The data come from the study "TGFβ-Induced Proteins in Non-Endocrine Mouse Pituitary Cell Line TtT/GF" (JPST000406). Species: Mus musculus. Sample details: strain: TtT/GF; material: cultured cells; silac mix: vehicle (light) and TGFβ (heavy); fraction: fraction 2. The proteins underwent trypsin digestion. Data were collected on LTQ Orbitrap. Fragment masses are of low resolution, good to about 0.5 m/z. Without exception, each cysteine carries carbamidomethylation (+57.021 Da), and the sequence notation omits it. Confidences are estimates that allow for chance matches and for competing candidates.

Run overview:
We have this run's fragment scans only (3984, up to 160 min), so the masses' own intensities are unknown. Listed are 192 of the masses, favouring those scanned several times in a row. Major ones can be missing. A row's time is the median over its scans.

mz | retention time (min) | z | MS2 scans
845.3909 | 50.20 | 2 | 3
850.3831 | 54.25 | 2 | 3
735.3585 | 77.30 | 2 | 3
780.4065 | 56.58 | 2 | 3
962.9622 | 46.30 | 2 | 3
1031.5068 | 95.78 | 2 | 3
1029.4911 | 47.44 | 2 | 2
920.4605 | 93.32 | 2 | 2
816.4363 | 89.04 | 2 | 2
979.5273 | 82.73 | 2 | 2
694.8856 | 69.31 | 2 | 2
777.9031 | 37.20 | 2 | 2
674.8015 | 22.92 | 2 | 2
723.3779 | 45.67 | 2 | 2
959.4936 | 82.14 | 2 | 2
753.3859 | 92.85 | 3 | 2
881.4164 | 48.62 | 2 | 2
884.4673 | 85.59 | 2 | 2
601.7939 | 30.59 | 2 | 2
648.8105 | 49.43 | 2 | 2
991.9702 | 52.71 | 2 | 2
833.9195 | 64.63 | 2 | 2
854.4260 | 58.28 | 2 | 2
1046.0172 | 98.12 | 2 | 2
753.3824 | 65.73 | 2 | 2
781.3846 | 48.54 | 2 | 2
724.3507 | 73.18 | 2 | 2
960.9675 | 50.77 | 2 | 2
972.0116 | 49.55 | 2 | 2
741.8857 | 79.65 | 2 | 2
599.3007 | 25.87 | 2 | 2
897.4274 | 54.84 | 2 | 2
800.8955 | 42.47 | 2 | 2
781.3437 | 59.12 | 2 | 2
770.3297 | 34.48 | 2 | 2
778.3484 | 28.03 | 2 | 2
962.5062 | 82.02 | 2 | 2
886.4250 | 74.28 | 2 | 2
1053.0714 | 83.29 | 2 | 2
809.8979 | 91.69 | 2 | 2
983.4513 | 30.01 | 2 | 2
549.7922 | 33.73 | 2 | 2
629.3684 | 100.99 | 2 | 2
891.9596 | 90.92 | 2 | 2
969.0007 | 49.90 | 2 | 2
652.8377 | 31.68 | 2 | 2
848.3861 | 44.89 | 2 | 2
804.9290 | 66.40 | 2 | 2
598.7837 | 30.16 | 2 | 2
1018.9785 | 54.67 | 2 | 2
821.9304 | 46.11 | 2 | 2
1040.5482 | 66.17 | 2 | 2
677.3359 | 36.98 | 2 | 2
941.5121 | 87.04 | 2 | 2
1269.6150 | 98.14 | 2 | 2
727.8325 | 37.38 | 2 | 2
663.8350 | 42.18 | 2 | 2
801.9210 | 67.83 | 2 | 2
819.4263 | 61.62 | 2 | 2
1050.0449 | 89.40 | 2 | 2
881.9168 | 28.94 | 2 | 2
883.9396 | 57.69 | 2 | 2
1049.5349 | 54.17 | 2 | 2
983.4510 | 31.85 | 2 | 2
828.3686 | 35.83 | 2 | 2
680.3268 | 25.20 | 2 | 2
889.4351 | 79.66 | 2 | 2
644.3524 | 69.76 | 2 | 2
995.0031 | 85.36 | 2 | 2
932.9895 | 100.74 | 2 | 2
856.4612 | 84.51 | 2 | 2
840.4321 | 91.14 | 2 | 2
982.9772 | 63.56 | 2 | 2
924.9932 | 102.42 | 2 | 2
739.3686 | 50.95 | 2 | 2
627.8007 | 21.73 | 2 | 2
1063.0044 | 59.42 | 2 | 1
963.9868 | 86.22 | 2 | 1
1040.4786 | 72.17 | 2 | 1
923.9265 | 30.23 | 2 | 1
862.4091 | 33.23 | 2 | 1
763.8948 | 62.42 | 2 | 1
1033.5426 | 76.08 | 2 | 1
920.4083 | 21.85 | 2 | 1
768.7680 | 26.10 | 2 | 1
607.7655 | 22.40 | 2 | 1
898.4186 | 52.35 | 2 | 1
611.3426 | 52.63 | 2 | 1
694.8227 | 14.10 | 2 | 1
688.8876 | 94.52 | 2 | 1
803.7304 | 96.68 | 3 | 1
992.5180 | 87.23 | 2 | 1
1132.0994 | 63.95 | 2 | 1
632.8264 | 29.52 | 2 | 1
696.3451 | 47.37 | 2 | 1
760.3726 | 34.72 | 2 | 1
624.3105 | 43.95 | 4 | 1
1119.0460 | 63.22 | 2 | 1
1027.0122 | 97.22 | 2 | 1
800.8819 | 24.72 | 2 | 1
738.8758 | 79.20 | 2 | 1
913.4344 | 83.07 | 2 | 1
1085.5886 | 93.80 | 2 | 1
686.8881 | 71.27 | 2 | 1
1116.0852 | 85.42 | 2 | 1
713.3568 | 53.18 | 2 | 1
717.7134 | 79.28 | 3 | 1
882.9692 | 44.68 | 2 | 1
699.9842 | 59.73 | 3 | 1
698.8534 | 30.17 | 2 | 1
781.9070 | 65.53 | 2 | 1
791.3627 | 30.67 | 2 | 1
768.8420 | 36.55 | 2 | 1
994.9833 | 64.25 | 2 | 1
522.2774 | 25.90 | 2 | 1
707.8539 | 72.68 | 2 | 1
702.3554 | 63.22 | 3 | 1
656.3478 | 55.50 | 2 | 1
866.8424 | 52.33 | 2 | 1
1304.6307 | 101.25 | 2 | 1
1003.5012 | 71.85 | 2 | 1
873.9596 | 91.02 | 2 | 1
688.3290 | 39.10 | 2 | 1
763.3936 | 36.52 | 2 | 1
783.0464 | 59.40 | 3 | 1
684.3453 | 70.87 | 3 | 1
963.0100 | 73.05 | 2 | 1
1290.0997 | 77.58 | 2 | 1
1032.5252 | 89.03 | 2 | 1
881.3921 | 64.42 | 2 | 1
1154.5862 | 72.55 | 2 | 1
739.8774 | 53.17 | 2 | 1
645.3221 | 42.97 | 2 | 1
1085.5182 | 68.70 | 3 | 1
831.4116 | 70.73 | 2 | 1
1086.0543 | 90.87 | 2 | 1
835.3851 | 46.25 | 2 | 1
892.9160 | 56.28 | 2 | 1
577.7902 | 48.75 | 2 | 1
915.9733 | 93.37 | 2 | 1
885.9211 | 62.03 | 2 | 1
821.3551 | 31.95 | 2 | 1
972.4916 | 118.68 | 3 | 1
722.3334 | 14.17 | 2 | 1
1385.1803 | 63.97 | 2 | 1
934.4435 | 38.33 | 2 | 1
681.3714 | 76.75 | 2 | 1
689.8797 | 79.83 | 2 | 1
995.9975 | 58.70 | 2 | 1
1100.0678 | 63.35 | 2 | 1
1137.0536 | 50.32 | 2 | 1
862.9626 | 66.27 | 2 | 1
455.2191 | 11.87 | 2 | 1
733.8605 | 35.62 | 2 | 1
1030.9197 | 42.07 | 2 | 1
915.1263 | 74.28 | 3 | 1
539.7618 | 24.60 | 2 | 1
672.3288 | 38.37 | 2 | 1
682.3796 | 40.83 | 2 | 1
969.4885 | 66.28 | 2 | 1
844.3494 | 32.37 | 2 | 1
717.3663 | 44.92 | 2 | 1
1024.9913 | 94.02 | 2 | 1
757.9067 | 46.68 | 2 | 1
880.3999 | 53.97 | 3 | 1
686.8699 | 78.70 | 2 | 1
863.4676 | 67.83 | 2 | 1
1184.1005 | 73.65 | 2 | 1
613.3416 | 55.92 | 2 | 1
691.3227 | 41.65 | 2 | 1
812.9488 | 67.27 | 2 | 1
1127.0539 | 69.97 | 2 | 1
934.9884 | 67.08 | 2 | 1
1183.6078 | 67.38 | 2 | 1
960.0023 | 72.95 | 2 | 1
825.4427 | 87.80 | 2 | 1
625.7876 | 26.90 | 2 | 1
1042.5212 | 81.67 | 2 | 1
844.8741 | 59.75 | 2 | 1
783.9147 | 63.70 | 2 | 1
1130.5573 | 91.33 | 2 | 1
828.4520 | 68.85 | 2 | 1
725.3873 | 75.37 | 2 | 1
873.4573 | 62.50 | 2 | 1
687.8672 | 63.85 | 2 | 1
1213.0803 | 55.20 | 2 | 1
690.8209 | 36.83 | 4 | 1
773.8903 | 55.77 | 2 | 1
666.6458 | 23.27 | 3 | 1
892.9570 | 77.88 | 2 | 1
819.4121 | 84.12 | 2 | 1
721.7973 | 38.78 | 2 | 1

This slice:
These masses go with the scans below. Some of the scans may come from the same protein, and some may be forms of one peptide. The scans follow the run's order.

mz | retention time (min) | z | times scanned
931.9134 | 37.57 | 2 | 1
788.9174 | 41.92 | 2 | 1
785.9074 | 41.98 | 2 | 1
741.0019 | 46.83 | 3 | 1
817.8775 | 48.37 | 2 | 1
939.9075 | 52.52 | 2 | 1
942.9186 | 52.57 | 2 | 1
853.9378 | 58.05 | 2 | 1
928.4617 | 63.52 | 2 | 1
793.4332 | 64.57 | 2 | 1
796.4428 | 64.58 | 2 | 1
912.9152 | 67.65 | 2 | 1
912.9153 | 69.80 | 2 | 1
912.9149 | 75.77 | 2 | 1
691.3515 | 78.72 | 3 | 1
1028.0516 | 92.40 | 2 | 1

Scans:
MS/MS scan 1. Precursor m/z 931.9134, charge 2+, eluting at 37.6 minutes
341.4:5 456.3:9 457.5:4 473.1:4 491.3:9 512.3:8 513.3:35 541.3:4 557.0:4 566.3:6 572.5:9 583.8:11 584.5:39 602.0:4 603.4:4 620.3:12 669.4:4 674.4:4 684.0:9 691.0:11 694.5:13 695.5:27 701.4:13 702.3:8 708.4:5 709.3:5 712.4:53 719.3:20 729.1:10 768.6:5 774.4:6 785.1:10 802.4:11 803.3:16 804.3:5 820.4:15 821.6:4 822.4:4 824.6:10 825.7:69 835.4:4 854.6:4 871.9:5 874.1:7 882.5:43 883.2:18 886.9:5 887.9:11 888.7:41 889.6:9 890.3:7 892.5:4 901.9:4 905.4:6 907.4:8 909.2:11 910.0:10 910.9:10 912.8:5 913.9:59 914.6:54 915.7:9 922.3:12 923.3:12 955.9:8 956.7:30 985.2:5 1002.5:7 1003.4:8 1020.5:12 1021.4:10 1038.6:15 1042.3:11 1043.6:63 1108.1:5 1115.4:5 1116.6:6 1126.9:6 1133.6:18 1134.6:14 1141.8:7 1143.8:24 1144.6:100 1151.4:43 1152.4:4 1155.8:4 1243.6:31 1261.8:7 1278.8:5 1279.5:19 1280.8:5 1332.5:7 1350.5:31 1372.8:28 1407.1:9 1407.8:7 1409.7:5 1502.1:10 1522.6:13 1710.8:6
Best match: CSNEEVTSMIQAGDTSK[+6.0201]
Match probability: 99%
Alternatives: none found
Source protein: Inverted formin-2 (Inf2, Q0GNC1)
Assigned peaks: 341.4 y3, 456.3 y4, 513.3 y5, 584.5 y6, 712.4 y7, 825.7 y8, 956.7 y9, 1043.6 y10, 1144.6 y11, 1243.6 y12, 1372.8 y13, 491.3 b4, 620.3 b5, 719.3 b6, 820.4 b7, 907.4 b8, 1038.6 b9, 1151.4 b10, 1279.5 b11, 1350.5 b12, 1407.8 b13, 1522.6 b14, 1710.8 b16, 566.3 y6-H2O, 694.5 y7-H2O, 695.5 y7-NH3, 473.1 b4-H2O, 603.4 b5-NH3, 701.4 b6-H2O, 802.4 b7-H2O, 803.3 b7-NH3, 890.3 b8-NH3, 1020.5 b9-H2O, 1133.6 b10-H2O, 1332.5 b12-H2O, 923.3 precursor-H2O++, 804.3 b7-NH3 13C, 821.6 b7 13C, 1152.4 b10 13C

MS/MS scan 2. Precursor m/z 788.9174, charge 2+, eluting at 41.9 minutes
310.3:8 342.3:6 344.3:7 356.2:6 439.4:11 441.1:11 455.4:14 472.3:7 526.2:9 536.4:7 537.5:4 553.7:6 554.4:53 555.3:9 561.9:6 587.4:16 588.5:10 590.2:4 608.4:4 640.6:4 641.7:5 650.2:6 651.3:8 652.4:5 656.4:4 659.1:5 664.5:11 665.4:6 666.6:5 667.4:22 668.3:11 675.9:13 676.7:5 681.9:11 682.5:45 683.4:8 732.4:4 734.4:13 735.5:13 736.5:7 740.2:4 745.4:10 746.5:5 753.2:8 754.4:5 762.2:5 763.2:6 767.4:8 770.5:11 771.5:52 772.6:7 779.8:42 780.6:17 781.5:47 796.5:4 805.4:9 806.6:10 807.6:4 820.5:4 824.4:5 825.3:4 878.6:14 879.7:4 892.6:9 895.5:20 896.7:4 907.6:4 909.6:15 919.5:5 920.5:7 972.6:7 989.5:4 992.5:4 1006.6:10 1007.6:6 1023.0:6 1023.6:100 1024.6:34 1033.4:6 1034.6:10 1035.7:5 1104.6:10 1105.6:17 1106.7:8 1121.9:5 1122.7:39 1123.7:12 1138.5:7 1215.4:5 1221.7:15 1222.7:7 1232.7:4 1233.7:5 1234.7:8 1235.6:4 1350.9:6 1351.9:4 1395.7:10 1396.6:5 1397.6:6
Best match: ILEVVNQVQDEER[+6.0201]
Match probability: 99%
Alternatives: none found
Source protein: Endonuclease domain-containing 1 protein (Endod1, Q8C522)
Assigned peaks: 310.3 y2, 439.4 y3, 682.5 y5, 781.5 y6, 909.6 y7, 1023.6 y8, 1122.7 y9, 1221.7 y10, 675.9 y11++, 356.2 b3, 455.4 b4, 796.5 b7, 895.5 b8, 1138.5 b10, 1104.6 y9-H2O, 1105.6 y9-NH3, 651.3 b6-NH3, 878.6 b8-NH3, 554.4 y4 or b5, 1006.6 b9-NH3 or y8-NH3, 779.8 precursor-H2O++, 683.4 y5 13C, 879.7 b8-NH3 13C, 896.7 b8 13C, 1024.6 y8 13C, 1106.7 y9-NH3 13C, 1123.7 y9 13C, 1222.7 y10 13C

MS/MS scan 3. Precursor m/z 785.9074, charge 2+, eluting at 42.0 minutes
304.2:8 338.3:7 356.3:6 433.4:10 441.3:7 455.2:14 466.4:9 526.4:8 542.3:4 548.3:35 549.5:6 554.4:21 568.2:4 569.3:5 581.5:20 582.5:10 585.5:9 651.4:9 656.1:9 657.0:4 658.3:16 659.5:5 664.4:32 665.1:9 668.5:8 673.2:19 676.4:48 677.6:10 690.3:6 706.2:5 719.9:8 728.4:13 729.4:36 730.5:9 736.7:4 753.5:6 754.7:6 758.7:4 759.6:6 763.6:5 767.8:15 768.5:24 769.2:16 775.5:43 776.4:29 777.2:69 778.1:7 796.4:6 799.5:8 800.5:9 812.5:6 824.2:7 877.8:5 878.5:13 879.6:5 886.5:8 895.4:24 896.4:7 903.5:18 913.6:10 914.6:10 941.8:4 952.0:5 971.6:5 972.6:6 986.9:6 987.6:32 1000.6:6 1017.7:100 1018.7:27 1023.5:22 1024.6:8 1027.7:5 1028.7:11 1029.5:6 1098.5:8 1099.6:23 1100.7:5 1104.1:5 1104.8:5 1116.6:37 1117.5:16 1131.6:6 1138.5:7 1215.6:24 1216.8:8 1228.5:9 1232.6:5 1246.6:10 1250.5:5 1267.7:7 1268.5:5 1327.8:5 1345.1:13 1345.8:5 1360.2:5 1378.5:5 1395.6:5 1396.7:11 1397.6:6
Relative to scan 2, the neutral mass is about 6.02 Da lighter. The peaks in common include scan 2's b3, b4, b7 and b10. Shifted by that mass: that scan's y2 to 304.2, y5 to 676.4, y6 to 775.5, y7 to 903.5, y8 to 1017.7.
Best match: ILEVVNQVQDEER
Match probability: 99%
Alternatives: none found
Source protein: Endonuclease domain-containing 1 protein (Endod1, Q8C522)
Assigned peaks: 304.2 y2, 548.3 y4, 676.4 y5, 775.5 y6, 903.5 y7, 1017.7 y8, 1116.6 y9, 1215.6 y10, 729.4 y12++, 356.3 b3, 455.2 b4, 554.4 b5, 668.5 b6, 796.4 b7, 1023.5 b9, 1138.5 b10, 1267.7 b11, 1396.7 b12, 658.3 y5-H2O, 886.5 y7-NH3, 1000.6 y8-NH3, 1098.5 y9-H2O, 338.3 b3-H2O, 651.4 b6-NH3, 878.5 b8-NH3, 526.4 a5, 777.2 precursor-H2O++, 549.5 y4 13C, 659.5 y5-H2O 13C, 677.6 y5 13C, 879.6 b8-NH3 13C, 1018.7 y8 13C, 1024.6 b9 13C, 1117.5 y9 13C, 1216.8 y10 13C, 1268.5 b11 13C, 1397.6 b12 13C

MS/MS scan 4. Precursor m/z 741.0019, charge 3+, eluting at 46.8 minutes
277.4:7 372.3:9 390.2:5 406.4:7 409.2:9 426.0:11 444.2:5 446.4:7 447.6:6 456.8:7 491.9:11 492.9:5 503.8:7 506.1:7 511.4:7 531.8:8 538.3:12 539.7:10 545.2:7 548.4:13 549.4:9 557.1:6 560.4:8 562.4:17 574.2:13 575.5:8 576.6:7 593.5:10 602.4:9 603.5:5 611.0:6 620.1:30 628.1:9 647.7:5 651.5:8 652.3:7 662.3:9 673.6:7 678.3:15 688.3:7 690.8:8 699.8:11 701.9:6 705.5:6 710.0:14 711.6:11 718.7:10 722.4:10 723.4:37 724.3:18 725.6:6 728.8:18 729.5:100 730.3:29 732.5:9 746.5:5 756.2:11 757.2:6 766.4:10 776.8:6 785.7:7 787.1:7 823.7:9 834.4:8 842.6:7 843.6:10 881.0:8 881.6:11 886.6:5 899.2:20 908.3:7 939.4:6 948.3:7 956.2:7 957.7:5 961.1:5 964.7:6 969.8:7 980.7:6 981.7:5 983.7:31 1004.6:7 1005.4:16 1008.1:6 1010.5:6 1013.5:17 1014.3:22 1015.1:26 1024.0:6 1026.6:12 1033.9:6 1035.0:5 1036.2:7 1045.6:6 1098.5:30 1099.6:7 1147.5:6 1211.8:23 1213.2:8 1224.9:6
Best match: GHDDLGDHYLDCGDLSNALK[+6.0201]
Match probability: 99%
Alternatives: none found
Source protein: COP9 signalosome complex subunit 1 (Gps1, Q99LD4)
Assigned peaks: 651.5 y6, 766.4 y7, 823.7 y8, 983.7 y9, 1098.5 y10, 1211.8 y11, 899.2 y16++, 1014.3 y18++, 722.4 y19+++, 1010.5 b9, 562.4 b10++, 620.1 b11++, 699.8 b12++, 538.3 y5 or b5, 1099.6 y10 13C

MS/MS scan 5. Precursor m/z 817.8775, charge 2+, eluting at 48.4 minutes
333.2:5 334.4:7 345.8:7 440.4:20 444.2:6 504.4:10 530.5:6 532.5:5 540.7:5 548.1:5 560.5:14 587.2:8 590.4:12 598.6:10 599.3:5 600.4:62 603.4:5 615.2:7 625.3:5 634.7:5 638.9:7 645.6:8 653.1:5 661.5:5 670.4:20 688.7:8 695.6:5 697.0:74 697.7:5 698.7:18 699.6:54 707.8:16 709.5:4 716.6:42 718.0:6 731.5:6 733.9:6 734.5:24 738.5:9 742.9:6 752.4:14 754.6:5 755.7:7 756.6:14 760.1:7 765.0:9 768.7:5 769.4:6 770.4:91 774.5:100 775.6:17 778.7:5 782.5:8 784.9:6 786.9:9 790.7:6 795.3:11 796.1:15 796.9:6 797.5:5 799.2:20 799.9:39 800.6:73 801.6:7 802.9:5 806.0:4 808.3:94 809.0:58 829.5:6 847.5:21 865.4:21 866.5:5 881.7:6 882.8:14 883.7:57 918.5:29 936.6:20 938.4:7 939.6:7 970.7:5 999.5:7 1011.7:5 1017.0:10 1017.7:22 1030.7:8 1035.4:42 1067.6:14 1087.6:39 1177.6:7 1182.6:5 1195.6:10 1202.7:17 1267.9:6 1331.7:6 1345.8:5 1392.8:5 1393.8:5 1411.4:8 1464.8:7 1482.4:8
Best match: AMTEDGFLAVCSEAK[+6.0201]
Match probability: 99%
Alternatives: none found
Source protein: Asparagine synthetase [glutamine-hydrolyzing] (Asns, Q61024)
Assigned peaks: 440.4 y4, 600.4 y5, 699.6 y6, 770.4 y7, 883.7 y8, 1030.7 y9, 1087.6 y10, 1202.7 y11, 1331.7 y12, 782.5 y14++, 752.4 b7, 865.4 b8, 936.6 b9, 1035.4 b10, 1195.6 b11, 587.2 b6-H2O, 734.5 b7-H2O, 847.5 b8-H2O, 918.5 b9-H2O, 1017.7 b10-H2O, 1177.6 b11-H2O, 1393.8 b13-H2O, 1464.8 b14-H2O, 809.0 precursor-H2O++

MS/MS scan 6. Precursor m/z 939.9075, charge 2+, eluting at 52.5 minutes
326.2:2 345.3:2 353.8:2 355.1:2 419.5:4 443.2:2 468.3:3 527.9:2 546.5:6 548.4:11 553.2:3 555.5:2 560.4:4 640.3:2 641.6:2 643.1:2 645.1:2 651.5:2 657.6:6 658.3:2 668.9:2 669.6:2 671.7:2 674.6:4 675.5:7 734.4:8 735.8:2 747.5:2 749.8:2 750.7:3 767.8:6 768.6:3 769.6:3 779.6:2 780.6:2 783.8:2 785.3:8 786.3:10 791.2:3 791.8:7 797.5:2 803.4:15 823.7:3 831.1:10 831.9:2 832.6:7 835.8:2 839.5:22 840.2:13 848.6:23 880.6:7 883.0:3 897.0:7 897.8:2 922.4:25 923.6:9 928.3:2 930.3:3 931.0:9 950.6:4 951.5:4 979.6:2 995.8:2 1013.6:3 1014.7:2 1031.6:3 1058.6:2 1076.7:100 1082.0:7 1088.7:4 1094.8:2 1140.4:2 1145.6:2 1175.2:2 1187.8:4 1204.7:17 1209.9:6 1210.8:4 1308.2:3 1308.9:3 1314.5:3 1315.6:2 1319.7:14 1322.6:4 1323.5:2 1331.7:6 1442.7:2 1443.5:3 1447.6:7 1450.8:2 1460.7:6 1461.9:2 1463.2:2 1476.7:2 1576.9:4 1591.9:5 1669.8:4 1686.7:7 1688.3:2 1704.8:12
Best match: NTSEQDQPMGGWEMIR
Match probability: 99%
Alternatives: none found
Source protein: Lamin-B1 (Lmnb1, P14733)
Assigned peaks: 419.5 y3, 548.4 y4, 734.4 y5, 848.6 y7, 1076.7 y9, 1204.7 y10, 1319.7 y11, 1576.9 y13, 832.6 y14++, 883.0 y15++, 560.4 b5, 675.5 b6, 803.4 b7, 1031.6 b9, 1088.7 b10, 1145.6 b11, 1331.7 b12, 1460.7 b13, 1591.9 b14, 1704.8 b15, 1058.6 y9-H2O, 658.3 b6-NH3, 785.3 b7-H2O, 786.3 b7-NH3, 1013.6 b9-H2O, 1442.7 b13-H2O, 931.0 precursor-H2O++, 1014.7 b9-H2O 13C, 1461.9 b13 13C

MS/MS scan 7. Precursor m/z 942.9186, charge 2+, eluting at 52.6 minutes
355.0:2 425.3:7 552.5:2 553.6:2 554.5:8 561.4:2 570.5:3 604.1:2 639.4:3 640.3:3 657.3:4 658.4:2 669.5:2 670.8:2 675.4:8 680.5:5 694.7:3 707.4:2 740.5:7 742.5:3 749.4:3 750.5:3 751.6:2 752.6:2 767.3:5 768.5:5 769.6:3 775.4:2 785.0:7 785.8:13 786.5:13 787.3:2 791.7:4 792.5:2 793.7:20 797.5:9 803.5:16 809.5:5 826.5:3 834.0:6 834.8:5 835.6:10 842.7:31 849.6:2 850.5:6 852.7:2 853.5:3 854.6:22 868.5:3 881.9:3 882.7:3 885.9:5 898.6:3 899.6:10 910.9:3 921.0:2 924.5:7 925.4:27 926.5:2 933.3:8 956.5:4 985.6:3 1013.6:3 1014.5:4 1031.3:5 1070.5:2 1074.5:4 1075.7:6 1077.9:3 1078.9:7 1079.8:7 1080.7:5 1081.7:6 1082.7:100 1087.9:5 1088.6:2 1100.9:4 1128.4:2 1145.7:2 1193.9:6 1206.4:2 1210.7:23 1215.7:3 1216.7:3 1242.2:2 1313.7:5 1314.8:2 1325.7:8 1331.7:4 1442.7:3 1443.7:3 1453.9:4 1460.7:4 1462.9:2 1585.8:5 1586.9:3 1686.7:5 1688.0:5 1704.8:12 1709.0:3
Compared with scan 6, this peptide measures about 6.02 Da heavier. Recurring here: scan 6's b6, b7, b10, b11, b12, b13 and b15. Moved by the same mass: scan 6's y3 to 425.3, y4 to 554.5, y5 to 740.5, y7 to 854.6, y9 to 1082.7.
Best match: NTSEQDQPMGGWEMIR[+6.0201]
Match probability: 99%
Alternatives: none found
Source protein: Lamin-B1 (Lmnb1, P14733)
Assigned peaks: 425.3 y3, 554.5 y4, 740.5 y5, 797.5 y6, 854.6 y7, 985.6 y8, 1082.7 y9, 1210.7 y10, 1325.7 y11, 835.6 y14++, 675.4 b6, 803.5 b7, 1088.6 b10, 1145.7 b11, 1331.7 b12, 1460.7 b13, 1704.8 b15, 657.3 b6-H2O, 786.5 b7-NH3, 1013.6 b9-H2O, 1014.5 b9-NH3, 1070.5 b10-H2O, 1313.7 b12-H2O, 1442.7 b13-H2O, 1443.7 b13-NH3, 775.4 a7

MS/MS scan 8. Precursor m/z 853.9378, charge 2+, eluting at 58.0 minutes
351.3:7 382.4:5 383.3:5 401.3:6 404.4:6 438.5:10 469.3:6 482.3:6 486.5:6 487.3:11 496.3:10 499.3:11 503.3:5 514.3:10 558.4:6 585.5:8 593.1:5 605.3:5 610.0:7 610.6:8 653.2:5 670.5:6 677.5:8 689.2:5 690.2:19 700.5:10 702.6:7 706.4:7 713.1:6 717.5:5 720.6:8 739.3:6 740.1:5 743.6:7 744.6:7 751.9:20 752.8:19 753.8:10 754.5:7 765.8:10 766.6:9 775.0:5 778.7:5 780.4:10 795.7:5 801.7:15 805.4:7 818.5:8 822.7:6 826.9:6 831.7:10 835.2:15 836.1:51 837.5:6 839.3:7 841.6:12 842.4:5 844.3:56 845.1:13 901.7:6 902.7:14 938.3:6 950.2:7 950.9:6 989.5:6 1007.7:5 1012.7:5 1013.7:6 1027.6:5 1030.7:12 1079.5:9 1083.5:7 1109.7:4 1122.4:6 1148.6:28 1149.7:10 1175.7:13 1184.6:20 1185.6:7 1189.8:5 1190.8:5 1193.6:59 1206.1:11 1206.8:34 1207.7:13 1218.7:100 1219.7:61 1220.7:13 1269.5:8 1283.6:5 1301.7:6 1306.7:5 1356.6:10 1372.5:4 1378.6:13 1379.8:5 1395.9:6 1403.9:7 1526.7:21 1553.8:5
Best match: AIDTIYQTTDFSGIR[+6.0201]
Match probability: 99%
Alternatives: none found
Source protein: Disintegrin and metalloproteinase domain-containing protein 10 (Adam10, O35598)
Assigned peaks: 351.3 y3, 438.5 y4, 585.5 y5, 700.5 y6, 801.7 y7, 902.7 y8, 1030.7 y9, 1193.6 y10, 1306.7 y11, 401.3 b4, 514.3 b5, 677.5 b6, 1007.7 b9, 1356.6 b12, 1526.7 b14, 1012.7 y9-H2O, 1013.7 y9-NH3, 1175.7 y10-H2O, 496.3 b5-H2O, 989.5 b9-H2O, 486.5 a5, 845.1 precursor-H2O++

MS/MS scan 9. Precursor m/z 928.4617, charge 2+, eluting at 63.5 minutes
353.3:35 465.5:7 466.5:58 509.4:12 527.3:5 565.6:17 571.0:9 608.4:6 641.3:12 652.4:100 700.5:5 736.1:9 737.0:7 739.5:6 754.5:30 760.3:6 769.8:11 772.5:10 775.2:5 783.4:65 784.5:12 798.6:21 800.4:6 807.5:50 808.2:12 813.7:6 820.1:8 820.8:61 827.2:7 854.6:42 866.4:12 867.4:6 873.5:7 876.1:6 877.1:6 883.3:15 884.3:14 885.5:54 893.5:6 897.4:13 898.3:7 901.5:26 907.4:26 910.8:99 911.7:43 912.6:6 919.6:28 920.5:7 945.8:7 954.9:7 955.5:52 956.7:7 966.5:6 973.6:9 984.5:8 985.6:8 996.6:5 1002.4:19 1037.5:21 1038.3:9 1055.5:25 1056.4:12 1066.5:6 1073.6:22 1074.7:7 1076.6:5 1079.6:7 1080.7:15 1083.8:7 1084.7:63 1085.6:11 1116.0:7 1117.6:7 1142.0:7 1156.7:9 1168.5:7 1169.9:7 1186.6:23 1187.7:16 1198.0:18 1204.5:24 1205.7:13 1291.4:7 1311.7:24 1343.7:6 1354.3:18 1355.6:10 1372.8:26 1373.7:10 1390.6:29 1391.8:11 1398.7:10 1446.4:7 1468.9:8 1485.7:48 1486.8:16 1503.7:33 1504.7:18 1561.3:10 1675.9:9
Best match: EIQSSNLETAMSVIGDR[+6.0201]
Match probability: 99%
Alternatives: none found
Source protein: Huntingtin-interacting protein K (Hypk, Q9CR41)
Assigned peaks: 353.3 y3, 466.5 y4, 565.6 y5, 652.4 y6, 783.4 y7, 854.6 y8, 955.5 y9, 1084.7 y10, 1311.7 y12, 1398.7 y13, 1485.7 y14, 807.5 y15++, 772.5 b7, 901.5 b8, 1002.4 b9, 1073.6 b10, 1204.5 b11, 1291.4 b12, 1390.6 b13, 1503.7 b14, 1675.9 b16, 1066.5 y10-H2O, 1468.9 y14-NH3, 527.3 b5-H2O, 641.3 b6-H2O, 754.5 b7-H2O, 984.5 b9-H2O, 1055.5 b10-H2O, 1186.6 b11-H2O, 1372.8 b13-H2O, 873.5 a8, 919.6 precursor-H2O++, 784.5 y7 13C, 956.7 y9 13C, 1056.4 b10-H2O 13C, 1074.7 b10 13C, 1085.6 y10 13C, 1187.7 b11-H2O 13C, 1205.7 b11 13C, 1391.8 b13 13C, 1486.8 y14 13C, 1504.7 b14 13C

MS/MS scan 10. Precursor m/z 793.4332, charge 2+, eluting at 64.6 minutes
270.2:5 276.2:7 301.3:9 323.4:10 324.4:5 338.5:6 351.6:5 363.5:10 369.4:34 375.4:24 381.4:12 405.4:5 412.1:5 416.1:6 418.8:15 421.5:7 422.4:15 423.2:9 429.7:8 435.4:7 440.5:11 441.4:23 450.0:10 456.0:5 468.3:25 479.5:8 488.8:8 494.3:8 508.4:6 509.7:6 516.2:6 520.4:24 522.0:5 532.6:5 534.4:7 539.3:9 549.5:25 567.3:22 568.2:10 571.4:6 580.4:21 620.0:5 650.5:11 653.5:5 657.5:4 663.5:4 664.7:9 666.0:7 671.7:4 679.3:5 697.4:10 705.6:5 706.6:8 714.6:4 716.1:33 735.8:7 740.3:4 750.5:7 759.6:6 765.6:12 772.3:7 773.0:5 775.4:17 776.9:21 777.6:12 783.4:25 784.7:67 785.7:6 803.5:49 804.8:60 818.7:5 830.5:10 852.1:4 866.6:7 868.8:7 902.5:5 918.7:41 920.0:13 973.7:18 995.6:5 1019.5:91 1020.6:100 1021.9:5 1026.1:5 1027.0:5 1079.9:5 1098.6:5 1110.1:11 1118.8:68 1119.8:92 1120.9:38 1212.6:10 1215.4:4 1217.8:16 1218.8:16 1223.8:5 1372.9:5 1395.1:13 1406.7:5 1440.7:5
Best match: VGPDVVTDPAFLVTR
Match probability: 99%
Alternatives: none found
Source protein: U3 small nucleolar ribonucleoprotein protein IMP3 (Imp3, Q921Y2)
Assigned peaks: 276.2 y2, 375.4 y3, 706.6 y6, 803.5 y7, 918.7 y8, 1019.5 y9, 1118.8 y10, 1217.8 y11, 369.4 b4, 468.3 b5, 567.3 b6, 783.4 b8, 1098.6 b11, 549.5 b6-H2O, 650.5 b7-H2O, 765.6 b8-H2O, 539.3 a6, 784.7 precursor-H2O++, 568.2 b6 13C, 1218.8 y11 13C

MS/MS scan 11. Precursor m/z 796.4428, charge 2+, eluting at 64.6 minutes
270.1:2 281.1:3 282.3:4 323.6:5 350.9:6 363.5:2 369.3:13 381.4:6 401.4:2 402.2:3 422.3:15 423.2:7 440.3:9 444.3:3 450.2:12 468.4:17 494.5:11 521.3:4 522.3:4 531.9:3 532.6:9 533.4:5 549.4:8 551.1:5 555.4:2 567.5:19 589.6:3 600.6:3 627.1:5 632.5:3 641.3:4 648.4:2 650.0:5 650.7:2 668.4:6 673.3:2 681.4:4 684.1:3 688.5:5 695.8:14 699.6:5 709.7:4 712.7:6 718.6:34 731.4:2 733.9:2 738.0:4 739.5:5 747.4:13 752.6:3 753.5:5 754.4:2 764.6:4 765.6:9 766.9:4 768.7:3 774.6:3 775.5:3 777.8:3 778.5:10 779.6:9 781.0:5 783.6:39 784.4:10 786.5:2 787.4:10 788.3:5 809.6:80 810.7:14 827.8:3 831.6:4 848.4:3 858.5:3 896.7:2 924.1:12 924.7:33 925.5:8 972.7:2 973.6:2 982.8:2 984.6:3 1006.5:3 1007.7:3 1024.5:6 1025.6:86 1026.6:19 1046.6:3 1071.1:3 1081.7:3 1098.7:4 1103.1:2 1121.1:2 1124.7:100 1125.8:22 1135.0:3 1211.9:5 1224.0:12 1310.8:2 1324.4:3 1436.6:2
Compared with scan 10, the neutral mass is about 6.02 Da heavier. The peaks in common include that scan's b4, b5, b6, b8 and b11. Shifted by that mass: scan 10's y2 to 282.3, y3 to 381.4, y6 to 712.7, y7 to 809.6, y8 to 924.7.
Best match: VGPDVVTDPAFLVTR[+6.0201]
Match probability: 99%
Alternatives: none found
Source protein: U3 small nucleolar ribonucleoprotein protein IMP3 (Imp3, Q921Y2)
Assigned peaks: 282.3 y2, 381.4 y3, 494.5 y4, 712.7 y6, 809.6 y7, 924.7 y8, 1025.6 y9, 1124.7 y10, 1224.0 y11, 718.6 y13++, 369.3 b4, 468.4 b5, 567.5 b6, 668.4 b7, 783.6 b8, 1098.7 b11, 1211.9 b12, 1310.8 b13, 450.2 b5-H2O, 549.4 b6-H2O, 765.6 b8-H2O, 440.3 a5, 787.4 precursor-H2O++, 784.4 b8 13C, 810.7 y7 13C, 1026.6 y9 13C, 1125.8 y10 13C

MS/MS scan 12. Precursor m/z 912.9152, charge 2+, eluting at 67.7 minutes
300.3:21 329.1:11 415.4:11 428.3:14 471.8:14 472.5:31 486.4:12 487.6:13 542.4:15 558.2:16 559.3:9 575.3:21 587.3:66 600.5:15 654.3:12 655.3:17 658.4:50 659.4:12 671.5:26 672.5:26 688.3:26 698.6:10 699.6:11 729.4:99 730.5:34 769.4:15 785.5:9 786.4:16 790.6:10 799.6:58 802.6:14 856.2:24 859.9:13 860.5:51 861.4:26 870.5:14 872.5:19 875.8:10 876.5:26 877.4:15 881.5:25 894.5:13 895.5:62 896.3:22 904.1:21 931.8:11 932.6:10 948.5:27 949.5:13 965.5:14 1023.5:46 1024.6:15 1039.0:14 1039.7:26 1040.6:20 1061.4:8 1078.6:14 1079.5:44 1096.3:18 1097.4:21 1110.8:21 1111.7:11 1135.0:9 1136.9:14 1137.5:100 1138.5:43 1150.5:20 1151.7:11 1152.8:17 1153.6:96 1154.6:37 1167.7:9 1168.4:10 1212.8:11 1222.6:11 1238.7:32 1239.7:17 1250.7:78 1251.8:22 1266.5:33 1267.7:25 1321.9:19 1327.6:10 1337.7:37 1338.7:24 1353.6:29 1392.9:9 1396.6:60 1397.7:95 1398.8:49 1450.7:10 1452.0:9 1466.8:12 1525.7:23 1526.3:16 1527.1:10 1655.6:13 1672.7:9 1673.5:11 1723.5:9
Best match: LNM[+15.9949]EAINYMAADGDFK[+6.0201]
Match probability: 75%
Alternatives: LNMEAINYM[+15.9949]AADGDFK[+6.0201] 25%
The doubt is over which residue is modified.
Source protein: Galectin-1 (Lgals1, P16045)
Assigned peaks (first sequence): 300.3 y2, 415.4 y3, 472.5 y4, 587.3 y5, 658.4 y6, 729.4 y7, 860.5 y8, 1023.5 y9, 1137.5 y10, 1250.7 y11, 1450.7 y13, 799.6 y14++, 575.3 b5, 688.3 b6, 802.6 b7, 965.5 b8, 1167.7 b10, 1238.7 b11, 1353.6 b12, 1525.7 b14, 1672.7 b15, 558.2 b5-NH3, 671.5 b6-NH3, 785.5 b7-NH3, 948.5 b8-NH3, 1078.6 b9-H2O, 1150.5 b10-NH3, 904.1 precursor-H2O++, 659.4 y6 13C, 730.5 y7 13C, 861.4 y8 13C, 949.5 b8-NH3 13C, 1024.6 y9 13C, 1138.5 y10 13C, 1151.7 b10-NH3 13C, 1239.7 b11 13C, 1251.8 y11 13C, 1673.5 b15 13C

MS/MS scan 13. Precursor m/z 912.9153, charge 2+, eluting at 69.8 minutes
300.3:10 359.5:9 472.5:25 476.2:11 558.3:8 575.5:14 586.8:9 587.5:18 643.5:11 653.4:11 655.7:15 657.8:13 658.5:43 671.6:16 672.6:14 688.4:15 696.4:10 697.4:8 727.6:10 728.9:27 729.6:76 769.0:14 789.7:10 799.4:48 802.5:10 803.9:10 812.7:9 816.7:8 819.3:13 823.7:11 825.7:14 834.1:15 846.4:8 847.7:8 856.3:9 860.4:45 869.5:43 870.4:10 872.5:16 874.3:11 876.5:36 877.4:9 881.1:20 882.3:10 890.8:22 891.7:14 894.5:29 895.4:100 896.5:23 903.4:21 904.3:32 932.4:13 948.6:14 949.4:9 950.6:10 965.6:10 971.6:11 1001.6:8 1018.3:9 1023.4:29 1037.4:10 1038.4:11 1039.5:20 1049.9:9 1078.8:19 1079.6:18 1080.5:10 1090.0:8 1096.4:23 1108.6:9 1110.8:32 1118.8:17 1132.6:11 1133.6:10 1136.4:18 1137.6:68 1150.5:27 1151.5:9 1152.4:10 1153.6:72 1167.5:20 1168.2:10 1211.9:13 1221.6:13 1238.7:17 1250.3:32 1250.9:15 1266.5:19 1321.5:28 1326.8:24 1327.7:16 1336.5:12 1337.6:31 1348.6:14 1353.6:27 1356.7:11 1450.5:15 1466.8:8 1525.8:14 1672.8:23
Best match: LNM[+15.9949]EAINYMAADGDFK[+6.0201]
Match probability: 95%
Alternatives: none found
Source protein: Galectin-1 (Lgals1, P16045)
Assigned peaks: 300.3 y2, 587.5 y5, 658.5 y6, 729.6 y7, 860.4 y8, 1023.4 y9, 1137.6 y10, 1250.3 y11, 1321.5 y12, 1450.5 y13, 799.4 y14++, 575.5 b5, 688.4 b6, 802.5 b7, 965.6 b8, 1096.4 b9, 1167.5 b10, 1238.7 b11, 1353.6 b12, 1525.8 b14, 1672.8 b15, 558.3 b5-NH3, 1150.5 b10-NH3, 1221.6 b11-NH3, 1336.5 b12-NH3, 476.2 a4, 904.3 precursor-H2O++, 1151.5 b10-NH3 13C

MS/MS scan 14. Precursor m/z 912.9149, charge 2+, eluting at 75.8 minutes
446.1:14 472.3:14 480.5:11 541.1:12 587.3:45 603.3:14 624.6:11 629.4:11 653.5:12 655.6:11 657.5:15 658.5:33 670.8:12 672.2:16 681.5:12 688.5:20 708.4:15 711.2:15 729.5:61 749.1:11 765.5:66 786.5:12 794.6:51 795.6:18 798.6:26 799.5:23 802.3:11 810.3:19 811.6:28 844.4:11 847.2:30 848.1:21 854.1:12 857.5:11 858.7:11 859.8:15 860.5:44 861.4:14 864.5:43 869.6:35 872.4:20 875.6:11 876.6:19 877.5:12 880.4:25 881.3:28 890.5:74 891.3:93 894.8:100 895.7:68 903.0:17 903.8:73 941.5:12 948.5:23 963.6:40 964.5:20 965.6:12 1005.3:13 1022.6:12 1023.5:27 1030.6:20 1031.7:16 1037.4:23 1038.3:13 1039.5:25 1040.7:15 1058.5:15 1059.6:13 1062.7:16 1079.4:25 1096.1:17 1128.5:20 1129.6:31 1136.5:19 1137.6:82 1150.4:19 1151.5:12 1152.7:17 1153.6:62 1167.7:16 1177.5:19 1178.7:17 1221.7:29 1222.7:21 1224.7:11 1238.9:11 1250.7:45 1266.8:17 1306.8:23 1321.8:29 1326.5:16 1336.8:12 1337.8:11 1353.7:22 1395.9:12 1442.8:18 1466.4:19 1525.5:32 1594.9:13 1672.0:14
Same precursor as scan 13, but 6 min later. Recurring here: that scan's y5, y6, y7, y8, y9, y10, y11 and y12.
Best match: LNM[+15.9949]EAINYMAADGDFK[+6.0201]
Match probability: 95%
Alternatives: none found
Source protein: Galectin-1 (Lgals1, P16045)
Assigned peaks: 472.3 y4, 587.3 y5, 658.5 y6, 729.5 y7, 860.5 y8, 1023.5 y9, 1137.6 y10, 1250.7 y11, 1321.8 y12, 688.5 b6, 802.3 b7, 1167.7 b10, 1353.7 b12, 1525.5 b14, 948.5 b8-NH3, 903.8 precursor-H2O++, 861.4 y8 13C

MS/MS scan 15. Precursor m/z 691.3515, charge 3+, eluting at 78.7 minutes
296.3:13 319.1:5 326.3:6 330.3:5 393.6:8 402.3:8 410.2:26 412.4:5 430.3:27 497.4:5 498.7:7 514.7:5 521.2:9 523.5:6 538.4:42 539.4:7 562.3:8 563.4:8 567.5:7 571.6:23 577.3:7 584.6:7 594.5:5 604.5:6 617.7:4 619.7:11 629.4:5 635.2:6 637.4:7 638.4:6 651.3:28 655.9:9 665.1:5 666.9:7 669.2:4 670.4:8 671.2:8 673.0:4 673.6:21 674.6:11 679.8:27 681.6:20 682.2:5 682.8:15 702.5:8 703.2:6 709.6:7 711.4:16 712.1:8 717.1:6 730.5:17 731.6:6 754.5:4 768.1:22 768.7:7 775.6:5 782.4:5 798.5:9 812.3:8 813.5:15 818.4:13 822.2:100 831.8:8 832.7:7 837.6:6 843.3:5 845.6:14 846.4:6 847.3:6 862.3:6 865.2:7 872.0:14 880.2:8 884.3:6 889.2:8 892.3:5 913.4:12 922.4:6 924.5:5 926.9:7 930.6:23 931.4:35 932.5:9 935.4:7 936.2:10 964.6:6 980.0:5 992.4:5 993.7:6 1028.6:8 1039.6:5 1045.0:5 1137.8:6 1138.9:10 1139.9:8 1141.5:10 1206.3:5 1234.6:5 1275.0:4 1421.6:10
Best match: TTQVPQYILDDFIQNDR[+6.0201]
Match probability: 99%
Alternatives: none found
Source protein: ATP-dependent RNA helicase A (Dhx9, O70133)
Assigned peaks: 296.3 y2, 410.2 y3, 538.4 y4, 651.3 y5, 798.5 y6, 913.4 y7, 1028.6 y8, 1141.5 y9, 822.2 y13++, 935.4 y15++, 430.3 b4, 818.4 b7, 931.4 b8, 1421.6 b12, 711.4 b12++, 768.1 b13++, 831.8 b14++, 889.2 b15++, 521.2 y4-NH3, 562.3 y9-H2O++, 702.5 b12-H2O++, 571.6 y9++ or b10-H2O++, 539.4 y4 13C, 932.5 b8 13C

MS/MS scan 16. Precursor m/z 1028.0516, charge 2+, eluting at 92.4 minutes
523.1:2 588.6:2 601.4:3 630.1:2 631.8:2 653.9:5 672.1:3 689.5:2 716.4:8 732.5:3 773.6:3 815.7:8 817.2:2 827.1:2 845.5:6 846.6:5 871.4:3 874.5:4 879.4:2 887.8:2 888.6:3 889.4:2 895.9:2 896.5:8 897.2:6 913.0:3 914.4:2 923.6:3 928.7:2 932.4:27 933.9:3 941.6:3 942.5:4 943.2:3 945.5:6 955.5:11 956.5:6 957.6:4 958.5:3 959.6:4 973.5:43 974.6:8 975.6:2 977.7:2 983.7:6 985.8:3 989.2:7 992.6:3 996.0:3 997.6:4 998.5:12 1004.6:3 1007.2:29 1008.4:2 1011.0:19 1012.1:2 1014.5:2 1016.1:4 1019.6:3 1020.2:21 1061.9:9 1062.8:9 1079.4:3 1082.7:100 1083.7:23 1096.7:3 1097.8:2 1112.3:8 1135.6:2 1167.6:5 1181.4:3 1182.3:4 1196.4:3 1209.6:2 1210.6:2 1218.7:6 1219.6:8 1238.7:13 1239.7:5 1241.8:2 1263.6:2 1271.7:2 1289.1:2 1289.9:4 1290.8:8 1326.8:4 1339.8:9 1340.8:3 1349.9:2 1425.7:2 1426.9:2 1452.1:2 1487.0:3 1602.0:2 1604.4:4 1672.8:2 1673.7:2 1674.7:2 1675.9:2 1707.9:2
Best match: VILQDFTGVPAVVDFAAMR[+6.0201]
Match probability: 99%
Alternatives: none found
Source protein: Cytoplasmic aconitate hydratase (Aco1, P28271)
Assigned peaks: 601.4 y5, 914.4 y8, 1082.7 y10, 1238.7 y12, 874.5 b8, 973.5 b9, 896.5 y8-H2O, 955.5 b9-H2O, 1339.8 y13 or b13, 974.6 b9 13C, 1083.7 y10 13C, 1239.7 y12 13C

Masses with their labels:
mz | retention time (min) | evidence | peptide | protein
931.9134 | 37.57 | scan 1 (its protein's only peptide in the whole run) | CSNEEVTSMIQAGDTSK[+6.0201] | Inf2 (rests on one peptide)
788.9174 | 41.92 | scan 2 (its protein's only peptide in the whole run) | ILEVVNQVQDEER[+6.0201] | Endod1 (rests on one peptide)
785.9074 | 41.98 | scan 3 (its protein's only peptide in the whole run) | ILEVVNQVQDEER | Endod1 (rests on one peptide)
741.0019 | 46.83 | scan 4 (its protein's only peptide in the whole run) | GHDDLGDHYLDCGDLSNALK[+6.0201] | Gps1 (rests on one peptide)
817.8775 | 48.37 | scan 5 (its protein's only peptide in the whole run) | AMTEDGFLAVCSEAK[+6.0201] | Asns (rests on one peptide)
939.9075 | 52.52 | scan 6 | NTSEQDQPMGGWEMIR | Lmnb1
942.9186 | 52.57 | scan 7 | NTSEQDQPMGGWEMIR[+6.0201] | Lmnb1
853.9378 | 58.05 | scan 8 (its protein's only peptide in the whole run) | AIDTIYQTTDFSGIR[+6.0201] | Adam10 (rests on one peptide)
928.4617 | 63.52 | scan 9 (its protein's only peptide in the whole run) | EIQSSNLETAMSVIGDR[+6.0201] | Hypk (rests on one peptide)
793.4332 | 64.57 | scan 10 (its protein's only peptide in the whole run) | VGPDVVTDPAFLVTR | Imp3 (rests on one peptide)
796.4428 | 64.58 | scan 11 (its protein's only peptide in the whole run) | VGPDVVTDPAFLVTR[+6.0201] | Imp3 (rests on one peptide)
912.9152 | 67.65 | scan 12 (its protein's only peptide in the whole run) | LNM[+15.9949]EAINYMAADGDFK[+6.0201] (site uncertain) | Lgals1 (rests on one peptide)
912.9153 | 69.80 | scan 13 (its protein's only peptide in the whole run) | LNM[+15.9949]EAINYMAADGDFK[+6.0201] | Lgals1 (rests on one peptide)
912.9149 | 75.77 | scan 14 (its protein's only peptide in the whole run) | LNM[+15.9949]EAINYMAADGDFK[+6.0201] | Lgals1 (rests on one peptide)
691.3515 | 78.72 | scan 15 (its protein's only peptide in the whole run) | TTQVPQYILDDFIQNDR[+6.0201] | Dhx9 (rests on one peptide)
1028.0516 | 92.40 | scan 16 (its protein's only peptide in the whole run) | VILQDFTGVPAVVDFAAMR[+6.0201] | Aco1 (rests on one peptide)